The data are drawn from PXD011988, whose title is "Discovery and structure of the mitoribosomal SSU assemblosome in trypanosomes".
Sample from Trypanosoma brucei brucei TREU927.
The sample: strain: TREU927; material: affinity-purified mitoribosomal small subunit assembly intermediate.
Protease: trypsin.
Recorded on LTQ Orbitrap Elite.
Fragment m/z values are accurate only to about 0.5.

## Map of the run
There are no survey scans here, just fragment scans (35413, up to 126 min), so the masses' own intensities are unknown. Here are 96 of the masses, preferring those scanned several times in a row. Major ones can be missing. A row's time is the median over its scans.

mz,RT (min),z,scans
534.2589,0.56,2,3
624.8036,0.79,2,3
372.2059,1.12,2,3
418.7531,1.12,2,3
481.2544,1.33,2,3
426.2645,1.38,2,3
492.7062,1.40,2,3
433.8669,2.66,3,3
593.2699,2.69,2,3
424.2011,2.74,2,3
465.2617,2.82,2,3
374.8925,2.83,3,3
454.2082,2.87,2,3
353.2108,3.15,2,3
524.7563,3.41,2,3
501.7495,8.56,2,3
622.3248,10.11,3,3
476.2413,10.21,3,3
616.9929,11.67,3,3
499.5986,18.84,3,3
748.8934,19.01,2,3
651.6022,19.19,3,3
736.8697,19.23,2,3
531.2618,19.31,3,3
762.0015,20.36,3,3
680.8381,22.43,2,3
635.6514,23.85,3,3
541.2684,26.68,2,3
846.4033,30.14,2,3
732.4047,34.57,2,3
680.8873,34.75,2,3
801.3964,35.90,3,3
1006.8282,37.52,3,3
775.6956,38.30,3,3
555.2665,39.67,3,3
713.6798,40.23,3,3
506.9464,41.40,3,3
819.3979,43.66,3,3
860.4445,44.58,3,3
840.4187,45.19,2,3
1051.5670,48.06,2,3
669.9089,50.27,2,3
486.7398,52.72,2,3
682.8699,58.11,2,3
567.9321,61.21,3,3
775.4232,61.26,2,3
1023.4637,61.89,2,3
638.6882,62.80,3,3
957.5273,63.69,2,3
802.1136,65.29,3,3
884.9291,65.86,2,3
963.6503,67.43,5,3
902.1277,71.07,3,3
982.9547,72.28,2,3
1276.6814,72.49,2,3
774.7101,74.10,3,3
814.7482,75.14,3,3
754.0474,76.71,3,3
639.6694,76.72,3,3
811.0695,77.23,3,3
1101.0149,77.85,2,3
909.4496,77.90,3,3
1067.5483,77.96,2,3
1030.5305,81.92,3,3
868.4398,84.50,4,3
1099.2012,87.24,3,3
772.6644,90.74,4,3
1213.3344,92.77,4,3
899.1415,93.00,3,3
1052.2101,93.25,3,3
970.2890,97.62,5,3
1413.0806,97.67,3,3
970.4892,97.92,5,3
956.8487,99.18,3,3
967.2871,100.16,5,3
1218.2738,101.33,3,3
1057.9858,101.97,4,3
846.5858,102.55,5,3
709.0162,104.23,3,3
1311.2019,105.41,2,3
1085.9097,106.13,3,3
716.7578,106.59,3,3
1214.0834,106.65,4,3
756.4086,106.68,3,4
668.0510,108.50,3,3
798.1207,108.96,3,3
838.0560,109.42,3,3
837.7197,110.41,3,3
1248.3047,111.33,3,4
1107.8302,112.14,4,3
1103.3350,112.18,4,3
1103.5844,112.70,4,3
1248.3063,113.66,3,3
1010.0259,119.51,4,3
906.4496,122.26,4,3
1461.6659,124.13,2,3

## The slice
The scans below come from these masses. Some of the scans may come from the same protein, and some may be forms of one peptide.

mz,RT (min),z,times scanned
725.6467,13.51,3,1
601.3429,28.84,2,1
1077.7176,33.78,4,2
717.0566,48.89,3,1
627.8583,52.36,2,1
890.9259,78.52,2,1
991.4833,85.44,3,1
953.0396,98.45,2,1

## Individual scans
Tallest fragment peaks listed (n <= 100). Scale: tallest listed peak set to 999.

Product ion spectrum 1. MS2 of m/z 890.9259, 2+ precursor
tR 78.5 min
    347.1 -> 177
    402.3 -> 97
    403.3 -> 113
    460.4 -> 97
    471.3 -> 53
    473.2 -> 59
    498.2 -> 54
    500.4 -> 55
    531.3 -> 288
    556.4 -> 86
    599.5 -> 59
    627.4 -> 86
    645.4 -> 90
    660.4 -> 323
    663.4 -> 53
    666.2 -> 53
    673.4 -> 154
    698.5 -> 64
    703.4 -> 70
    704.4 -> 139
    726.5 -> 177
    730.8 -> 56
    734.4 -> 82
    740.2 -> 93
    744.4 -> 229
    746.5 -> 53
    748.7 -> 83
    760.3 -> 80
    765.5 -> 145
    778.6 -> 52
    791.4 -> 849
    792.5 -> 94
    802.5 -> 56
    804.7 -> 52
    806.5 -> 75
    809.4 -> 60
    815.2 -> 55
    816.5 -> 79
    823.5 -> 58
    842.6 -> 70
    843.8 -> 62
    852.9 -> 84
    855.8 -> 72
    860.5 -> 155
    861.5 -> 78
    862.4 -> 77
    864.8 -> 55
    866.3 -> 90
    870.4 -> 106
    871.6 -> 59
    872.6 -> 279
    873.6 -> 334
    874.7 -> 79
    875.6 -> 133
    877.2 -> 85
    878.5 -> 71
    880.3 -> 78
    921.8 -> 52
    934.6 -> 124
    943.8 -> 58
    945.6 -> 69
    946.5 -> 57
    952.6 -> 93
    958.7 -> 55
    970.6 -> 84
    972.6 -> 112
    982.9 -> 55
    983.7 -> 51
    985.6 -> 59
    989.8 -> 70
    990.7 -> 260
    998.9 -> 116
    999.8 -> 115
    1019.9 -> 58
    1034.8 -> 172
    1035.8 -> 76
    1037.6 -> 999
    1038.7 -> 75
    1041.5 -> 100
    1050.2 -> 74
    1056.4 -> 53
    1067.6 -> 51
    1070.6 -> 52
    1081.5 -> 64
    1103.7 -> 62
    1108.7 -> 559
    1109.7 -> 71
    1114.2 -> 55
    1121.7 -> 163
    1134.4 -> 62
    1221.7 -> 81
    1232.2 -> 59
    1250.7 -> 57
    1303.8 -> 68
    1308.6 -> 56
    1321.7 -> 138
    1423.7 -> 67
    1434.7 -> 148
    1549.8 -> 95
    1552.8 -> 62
Sequence: VEEDSLAFVMEAIDGR, confident
Protein: 60S acidic ribosomal protein, putative (Tb09.160.4200, Q38EY6)
Peak annotations:
mz,ion
347.1,y3
460.4,y4
531.3,y5
660.4,y6
791.4,y7
1037.6,y9
1108.7,y10
1221.7,y11
1423.7,y13
1552.8,y14
473.2,b4
673.4,b6
744.4,b7
990.7,b9
1121.7,b10
1250.7,b11
1321.7,b12
1434.7,b13
1549.8,b14
726.5,b7-18
972.6,b9-18
645.4,a6
873.6,b8-18 or y8-17
792.5,y7 isotope
1038.7,y9 isotope
1109.7,y10 isotope

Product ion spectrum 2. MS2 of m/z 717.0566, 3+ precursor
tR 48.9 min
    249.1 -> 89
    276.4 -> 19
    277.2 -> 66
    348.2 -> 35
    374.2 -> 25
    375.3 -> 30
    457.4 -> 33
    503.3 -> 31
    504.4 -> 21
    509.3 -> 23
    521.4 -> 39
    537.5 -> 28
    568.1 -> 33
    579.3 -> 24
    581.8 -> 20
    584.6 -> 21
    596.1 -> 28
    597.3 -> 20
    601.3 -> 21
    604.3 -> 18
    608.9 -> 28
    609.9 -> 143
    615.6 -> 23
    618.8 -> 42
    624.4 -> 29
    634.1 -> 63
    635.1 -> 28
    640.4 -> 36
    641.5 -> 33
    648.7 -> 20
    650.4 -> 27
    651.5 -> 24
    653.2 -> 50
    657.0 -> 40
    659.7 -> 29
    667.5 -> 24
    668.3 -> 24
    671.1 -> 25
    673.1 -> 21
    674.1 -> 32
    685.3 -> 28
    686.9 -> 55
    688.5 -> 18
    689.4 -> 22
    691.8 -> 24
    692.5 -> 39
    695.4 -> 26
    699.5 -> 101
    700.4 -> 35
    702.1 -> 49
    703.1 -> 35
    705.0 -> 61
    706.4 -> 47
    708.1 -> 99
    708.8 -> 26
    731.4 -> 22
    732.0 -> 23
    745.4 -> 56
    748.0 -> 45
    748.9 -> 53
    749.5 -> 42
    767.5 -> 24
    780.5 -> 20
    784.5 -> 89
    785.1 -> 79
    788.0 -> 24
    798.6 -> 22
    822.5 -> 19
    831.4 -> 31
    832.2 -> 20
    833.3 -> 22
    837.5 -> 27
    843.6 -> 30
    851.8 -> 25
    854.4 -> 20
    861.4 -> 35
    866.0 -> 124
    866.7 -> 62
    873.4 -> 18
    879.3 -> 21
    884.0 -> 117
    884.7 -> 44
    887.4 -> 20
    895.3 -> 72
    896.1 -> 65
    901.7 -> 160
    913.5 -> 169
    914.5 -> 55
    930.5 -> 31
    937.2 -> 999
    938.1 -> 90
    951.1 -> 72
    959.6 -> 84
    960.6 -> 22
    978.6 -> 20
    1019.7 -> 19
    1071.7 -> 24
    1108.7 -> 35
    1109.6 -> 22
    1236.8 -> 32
Sequence: YLAAYALASLAKPAPTADDVK, confident
Protein: 60S acidic ribosomal protein, putative (Tb09.160.4200, Q38EY6)
Peak annotations:
mz,ion
745.4,y7
913.5,y9
784.5,y16^2+
866.0,y17^2+
901.7,y18^2+
937.2,y19^2+
277.2,b2
348.2,b3
1108.7,b11
1236.8,b12
609.9,b12-18^2+
249.1,a2
914.5,y9 isotope
1109.6,b11 isotope

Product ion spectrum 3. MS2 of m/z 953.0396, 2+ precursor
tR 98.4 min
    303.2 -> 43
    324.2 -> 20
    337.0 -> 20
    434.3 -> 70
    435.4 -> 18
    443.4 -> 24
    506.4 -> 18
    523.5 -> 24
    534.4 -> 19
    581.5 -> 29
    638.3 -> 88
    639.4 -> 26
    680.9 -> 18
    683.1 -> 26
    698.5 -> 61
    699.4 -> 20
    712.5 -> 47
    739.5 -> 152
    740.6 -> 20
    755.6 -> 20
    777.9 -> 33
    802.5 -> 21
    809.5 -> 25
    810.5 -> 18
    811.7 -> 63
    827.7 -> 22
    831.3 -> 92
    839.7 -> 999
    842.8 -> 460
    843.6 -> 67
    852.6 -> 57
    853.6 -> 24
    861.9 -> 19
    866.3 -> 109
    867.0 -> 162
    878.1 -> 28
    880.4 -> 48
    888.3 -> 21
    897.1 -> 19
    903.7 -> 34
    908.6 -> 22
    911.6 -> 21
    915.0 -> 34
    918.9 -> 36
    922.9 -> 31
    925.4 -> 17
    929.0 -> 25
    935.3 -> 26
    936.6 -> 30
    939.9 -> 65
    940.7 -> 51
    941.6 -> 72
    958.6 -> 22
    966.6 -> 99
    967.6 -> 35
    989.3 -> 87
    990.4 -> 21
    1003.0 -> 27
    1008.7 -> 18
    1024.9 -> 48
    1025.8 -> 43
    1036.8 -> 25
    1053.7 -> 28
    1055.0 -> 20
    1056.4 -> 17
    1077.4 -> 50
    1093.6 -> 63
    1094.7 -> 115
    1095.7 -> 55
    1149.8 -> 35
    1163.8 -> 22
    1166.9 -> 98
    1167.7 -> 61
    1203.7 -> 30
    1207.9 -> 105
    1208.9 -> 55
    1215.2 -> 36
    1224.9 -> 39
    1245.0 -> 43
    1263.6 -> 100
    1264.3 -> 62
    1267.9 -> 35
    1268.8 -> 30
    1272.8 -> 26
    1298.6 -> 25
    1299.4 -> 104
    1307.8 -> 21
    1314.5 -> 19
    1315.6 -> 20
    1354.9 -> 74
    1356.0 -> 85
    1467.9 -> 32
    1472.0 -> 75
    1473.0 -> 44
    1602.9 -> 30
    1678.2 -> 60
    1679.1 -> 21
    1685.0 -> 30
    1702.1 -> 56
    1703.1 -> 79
Sequence: NIPLLFLQNITGFMVGK, confident
Protein: methylcrotonoyl-CoA carboxylase (Tb11.02.4480, Q385A6)
Peak annotations:
mz,ion
303.2,y3
434.3,y4
581.5,y5
638.3,y6
739.5,y7
852.6,y8
966.6,y9
1094.7,y10
1207.9,y11
1354.9,y12
1467.9,y13
1678.2,y15
839.7,y15^2+
698.5,b6
811.7,b7
1053.7,b9
1166.9,b10
1267.9,b11
1472.0,b13
1602.9,b14
1702.1,b15
1036.8,b9-17
1149.8,b10-17
1307.8,b12-17
1685.0,b15-17
523.5,a5
435.4,y4 isotope
639.4,y6 isotope
699.4,b6 isotope
740.6,y7 isotope
853.6,y8 isotope
967.6,y9 isotope
1095.7,y10 isotope
1167.7,b10 isotope
1208.9,y11 isotope
1268.8,b11 isotope
1473.0,b13 isotope
1679.1,y15 isotope

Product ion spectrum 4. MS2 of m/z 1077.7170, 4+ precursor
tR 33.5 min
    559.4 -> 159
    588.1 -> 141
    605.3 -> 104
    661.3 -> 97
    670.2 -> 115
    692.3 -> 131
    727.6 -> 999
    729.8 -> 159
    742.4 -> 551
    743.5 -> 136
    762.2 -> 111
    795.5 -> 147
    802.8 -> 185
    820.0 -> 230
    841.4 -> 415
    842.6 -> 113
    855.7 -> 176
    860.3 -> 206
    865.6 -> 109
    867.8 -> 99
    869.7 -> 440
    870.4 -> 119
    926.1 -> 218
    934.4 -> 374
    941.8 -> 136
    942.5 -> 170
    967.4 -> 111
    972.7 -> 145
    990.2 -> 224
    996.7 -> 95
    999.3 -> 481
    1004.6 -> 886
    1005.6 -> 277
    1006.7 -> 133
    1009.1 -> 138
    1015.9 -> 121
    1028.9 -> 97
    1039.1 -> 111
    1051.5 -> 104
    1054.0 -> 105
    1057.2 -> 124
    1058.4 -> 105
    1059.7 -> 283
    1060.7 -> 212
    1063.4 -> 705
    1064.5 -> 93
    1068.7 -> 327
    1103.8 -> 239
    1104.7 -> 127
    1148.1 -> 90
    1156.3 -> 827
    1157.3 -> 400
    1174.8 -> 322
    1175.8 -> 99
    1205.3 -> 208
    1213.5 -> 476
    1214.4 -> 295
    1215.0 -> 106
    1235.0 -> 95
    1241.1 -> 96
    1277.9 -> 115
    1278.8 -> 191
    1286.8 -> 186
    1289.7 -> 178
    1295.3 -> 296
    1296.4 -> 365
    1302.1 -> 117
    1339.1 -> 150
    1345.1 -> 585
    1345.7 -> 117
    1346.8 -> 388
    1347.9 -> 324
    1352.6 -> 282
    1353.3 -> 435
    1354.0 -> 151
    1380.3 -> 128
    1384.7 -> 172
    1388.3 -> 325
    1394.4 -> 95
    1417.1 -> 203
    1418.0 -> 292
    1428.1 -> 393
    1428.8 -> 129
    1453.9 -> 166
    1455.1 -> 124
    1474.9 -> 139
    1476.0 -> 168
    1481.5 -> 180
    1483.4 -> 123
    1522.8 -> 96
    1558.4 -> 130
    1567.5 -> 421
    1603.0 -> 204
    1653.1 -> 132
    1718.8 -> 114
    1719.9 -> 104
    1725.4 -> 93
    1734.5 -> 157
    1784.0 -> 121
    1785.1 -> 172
Sequence: no peptide assigned

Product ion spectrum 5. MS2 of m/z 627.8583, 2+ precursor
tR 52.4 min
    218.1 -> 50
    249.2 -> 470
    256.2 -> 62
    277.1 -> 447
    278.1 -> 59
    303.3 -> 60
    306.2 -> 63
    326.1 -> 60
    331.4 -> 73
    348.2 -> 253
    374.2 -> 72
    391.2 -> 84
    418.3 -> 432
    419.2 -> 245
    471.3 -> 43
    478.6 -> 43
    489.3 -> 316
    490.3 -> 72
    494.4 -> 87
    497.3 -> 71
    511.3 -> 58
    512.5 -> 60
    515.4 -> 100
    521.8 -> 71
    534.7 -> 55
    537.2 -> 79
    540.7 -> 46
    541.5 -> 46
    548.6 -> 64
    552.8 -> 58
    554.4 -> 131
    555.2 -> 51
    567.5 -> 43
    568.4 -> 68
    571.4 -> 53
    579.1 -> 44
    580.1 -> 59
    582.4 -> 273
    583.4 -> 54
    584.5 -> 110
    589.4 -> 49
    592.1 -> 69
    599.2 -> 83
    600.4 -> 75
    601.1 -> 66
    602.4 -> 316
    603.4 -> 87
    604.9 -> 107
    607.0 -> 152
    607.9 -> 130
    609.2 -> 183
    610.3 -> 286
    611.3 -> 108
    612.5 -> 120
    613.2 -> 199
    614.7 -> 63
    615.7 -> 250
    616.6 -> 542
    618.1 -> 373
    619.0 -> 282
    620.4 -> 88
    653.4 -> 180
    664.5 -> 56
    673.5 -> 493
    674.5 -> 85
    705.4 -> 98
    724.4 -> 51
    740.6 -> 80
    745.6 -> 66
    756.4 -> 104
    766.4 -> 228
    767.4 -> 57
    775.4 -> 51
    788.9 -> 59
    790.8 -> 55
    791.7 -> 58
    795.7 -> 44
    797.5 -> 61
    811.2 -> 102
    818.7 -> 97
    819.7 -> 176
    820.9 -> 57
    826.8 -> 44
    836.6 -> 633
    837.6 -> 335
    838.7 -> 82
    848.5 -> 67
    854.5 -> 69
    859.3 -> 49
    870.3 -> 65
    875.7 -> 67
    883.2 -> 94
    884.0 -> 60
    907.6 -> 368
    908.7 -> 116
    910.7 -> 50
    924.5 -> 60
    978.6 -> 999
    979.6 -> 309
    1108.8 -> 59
Sequence: YLAAYALASLAK, confident
Protein: 60S acidic ribosomal protein, putative (Tb09.160.4200, Q38EY6)
Peak annotations:
mz,ion
218.1,y2
331.4,y3
418.3,y4
489.3,y5
602.4,y6
673.5,y7
836.6,y8
907.6,y9
978.6,y10
277.1,b2
348.2,b3
419.2,b4
582.4,b5
653.4,b6
766.4,b7
924.5,b9
584.5,y6-18
249.2,a2
391.2,a4
554.4,a5
490.3,y5 isotope
583.4,b5 isotope
603.4,y6 isotope
674.5,y7 isotope
767.4,b7 isotope
908.7,y9 isotope
979.6,y10 isotope

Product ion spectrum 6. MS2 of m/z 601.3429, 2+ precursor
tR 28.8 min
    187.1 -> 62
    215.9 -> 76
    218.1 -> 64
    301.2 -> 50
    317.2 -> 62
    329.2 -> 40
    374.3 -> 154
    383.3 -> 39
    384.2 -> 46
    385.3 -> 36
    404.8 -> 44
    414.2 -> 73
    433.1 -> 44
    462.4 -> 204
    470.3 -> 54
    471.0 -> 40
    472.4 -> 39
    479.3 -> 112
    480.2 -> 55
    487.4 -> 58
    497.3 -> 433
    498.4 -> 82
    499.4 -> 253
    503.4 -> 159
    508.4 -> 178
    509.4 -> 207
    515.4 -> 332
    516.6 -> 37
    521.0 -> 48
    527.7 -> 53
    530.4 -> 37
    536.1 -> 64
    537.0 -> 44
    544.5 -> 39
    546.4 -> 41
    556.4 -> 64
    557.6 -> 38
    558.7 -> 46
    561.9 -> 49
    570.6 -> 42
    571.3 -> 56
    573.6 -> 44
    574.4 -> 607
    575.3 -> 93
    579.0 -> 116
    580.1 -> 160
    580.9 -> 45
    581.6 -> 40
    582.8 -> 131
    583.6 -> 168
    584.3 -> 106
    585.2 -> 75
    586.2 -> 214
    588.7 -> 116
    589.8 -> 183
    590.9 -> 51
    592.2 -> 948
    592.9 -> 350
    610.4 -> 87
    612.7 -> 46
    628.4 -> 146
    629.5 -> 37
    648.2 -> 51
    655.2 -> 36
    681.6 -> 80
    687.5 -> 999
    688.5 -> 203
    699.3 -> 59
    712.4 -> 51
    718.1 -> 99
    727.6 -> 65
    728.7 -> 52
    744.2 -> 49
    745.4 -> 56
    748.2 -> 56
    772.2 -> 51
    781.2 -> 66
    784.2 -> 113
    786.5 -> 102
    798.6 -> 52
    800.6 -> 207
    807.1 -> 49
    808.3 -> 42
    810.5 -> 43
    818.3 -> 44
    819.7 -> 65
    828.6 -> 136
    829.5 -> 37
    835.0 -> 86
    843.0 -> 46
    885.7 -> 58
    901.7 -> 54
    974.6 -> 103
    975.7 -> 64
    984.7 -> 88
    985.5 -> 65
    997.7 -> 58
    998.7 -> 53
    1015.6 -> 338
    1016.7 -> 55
Sequence: SVNTLIAEGVAK, confident
Protein: 60S acidic ribosomal protein, putative (Tb09.160.4200, Q38EY6)
Peak annotations:
mz,ion
218.1,y2
317.2,y3
374.3,y4
503.4,y5
574.4,y6
687.5,y7
800.6,y8
1015.6,y10
508.4,y10^2+
187.1,b2
301.2,b3
515.4,b5
628.4,b6
828.6,b8
885.7,b9
984.7,b10
556.4,y6-18
997.7,y10-18
499.4,y10-18^2+
384.2,b4-18
497.3,b5-18
610.4,b6-18
810.5,b8-18
487.4,a5
592.2,precursor-18^2+
575.3,y6 isotope
629.5,b6 isotope
688.5,y7 isotope
829.5,b8 isotope
985.5,b10 isotope
1016.7,y10 isotope

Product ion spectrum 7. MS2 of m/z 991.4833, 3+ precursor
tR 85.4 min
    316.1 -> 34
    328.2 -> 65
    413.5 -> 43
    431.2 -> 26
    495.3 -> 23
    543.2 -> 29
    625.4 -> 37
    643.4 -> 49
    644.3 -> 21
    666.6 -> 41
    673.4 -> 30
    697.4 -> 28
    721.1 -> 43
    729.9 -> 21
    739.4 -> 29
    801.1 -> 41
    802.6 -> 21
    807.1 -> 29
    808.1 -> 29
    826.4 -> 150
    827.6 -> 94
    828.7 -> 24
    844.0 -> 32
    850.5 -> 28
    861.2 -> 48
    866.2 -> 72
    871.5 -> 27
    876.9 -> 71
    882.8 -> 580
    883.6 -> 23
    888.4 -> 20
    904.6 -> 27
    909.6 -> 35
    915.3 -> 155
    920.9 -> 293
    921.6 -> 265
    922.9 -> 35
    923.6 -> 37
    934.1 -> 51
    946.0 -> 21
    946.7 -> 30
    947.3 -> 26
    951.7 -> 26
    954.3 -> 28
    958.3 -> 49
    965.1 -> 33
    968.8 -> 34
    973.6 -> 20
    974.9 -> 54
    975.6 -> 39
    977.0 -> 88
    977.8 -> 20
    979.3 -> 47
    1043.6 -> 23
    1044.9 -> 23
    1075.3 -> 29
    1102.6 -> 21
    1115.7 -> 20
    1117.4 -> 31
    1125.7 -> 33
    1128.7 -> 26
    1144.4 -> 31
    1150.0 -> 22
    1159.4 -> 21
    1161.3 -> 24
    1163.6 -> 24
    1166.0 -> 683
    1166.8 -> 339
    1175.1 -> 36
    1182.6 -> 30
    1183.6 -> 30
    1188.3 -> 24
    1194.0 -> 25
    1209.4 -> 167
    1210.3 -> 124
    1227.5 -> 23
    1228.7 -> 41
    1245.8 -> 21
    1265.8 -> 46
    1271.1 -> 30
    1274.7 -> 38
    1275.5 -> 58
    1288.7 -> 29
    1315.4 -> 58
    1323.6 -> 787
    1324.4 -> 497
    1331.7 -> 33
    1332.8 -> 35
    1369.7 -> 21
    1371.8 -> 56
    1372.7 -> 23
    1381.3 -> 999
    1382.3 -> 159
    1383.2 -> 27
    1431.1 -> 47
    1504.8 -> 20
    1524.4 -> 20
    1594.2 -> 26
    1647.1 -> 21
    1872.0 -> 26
Sequence: LVDPMSPFLELSQLAGGDLYPGEAC(+57.02)HR, probable
Protein: methylcrotonoyl-CoA carboxylase (Tb11.02.4480, Q385A6)
Peak annotations:
mz,ion
543.2,y4
826.4,y7
1102.6,y9
866.2,y16^2+
1043.6,y19^2+
1166.0,y21^2+
1209.4,y22^2+
1323.6,y24^2+
882.8,y24^3+
920.9,y25^3+
328.2,b3
643.4,b6
625.4,b6-18
644.3,b6 isotope
827.6,y7 isotope

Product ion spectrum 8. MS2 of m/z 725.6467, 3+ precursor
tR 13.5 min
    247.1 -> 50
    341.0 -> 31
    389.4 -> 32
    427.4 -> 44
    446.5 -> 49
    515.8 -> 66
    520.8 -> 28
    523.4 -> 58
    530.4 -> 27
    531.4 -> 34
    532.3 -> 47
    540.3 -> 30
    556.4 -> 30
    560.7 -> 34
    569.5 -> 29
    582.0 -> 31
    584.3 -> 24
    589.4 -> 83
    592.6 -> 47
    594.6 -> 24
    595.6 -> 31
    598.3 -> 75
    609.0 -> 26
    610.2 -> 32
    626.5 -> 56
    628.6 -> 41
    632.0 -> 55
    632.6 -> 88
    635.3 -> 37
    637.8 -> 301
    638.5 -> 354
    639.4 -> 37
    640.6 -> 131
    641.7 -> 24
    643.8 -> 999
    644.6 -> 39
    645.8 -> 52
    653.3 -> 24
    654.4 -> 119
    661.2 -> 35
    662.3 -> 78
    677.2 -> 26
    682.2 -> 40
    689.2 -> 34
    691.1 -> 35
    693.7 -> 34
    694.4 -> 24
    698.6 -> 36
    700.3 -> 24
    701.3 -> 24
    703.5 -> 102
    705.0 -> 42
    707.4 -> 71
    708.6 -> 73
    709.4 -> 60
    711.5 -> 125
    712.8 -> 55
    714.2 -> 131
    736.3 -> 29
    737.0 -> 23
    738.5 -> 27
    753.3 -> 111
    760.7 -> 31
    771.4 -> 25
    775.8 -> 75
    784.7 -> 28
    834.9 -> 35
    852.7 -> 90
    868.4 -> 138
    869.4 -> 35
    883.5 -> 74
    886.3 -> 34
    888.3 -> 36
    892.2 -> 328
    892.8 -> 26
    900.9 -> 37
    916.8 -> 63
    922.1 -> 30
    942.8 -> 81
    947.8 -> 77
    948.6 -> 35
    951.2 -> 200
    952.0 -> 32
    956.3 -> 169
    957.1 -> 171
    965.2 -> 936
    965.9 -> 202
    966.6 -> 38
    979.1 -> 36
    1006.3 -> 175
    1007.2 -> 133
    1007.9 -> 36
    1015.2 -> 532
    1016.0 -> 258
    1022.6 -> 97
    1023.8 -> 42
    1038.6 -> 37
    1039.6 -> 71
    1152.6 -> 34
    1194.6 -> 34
Sequence: MDPGAHQGNDNGLDNNHLQQ, confident
Protein: Zinc finger protein 2 (Tb11.01.6590, Q381U0)
Peak annotations:
mz,ion
753.3,y6
868.4,y7
1038.6,y9
1152.6,y10
852.7,y15^2+
965.2,y18^2+
643.8,y18^3+
1022.6,y19^2+
247.1,b2
1194.6,b12
654.4,b13^2+
951.2,b18^2+
1015.2,b19^2+
637.8,y18-18^3+
956.3,y18-18^2+ or y18-17^2+
869.4,y7 isotope

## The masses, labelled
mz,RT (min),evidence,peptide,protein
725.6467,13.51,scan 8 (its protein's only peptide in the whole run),MDPGAHQGNDNGLDNNHLQQ,Zinc finger protein 2 (Q381U0) (rests on one peptide)
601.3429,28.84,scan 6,SVNTLIAEGVAK,"60S acidic ribosomal protein, putative (Q38EY6)"
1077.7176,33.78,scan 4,unlabelled,-
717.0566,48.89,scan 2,YLAAYALASLAKPAPTADDVK,"60S acidic ribosomal protein, putative (Q38EY6)"
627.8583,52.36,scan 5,YLAAYALASLAK,"60S acidic ribosomal protein, putative (Q38EY6)"
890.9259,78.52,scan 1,VEEDSLAFVMEAIDGR,"60S acidic ribosomal protein, putative (Q38EY6)"
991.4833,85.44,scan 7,LVDPMSPFLELSQLAGGDLYPGEAC(+57.02)HR,methylcrotonoyl-CoA carboxylase (Q385A6)
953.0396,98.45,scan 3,NIPLLFLQNITGFMVGK,methylcrotonoyl-CoA carboxylase (Q385A6)

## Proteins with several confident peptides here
- Scans 1, 2, 5 and 6: 4 peptides of 60S acidic ribosomal protein, putative (Tb09.160.4200, Q38EY6). These scans cover residues 5-25 and 35-62 of its 113 residues.
- Scans 3 and 7: 2 peptides of methylcrotonoyl-CoA carboxylase (Tb11.02.4480, Q385A6). These scans cover residues 143-169 and 452-468 of its 612 residues.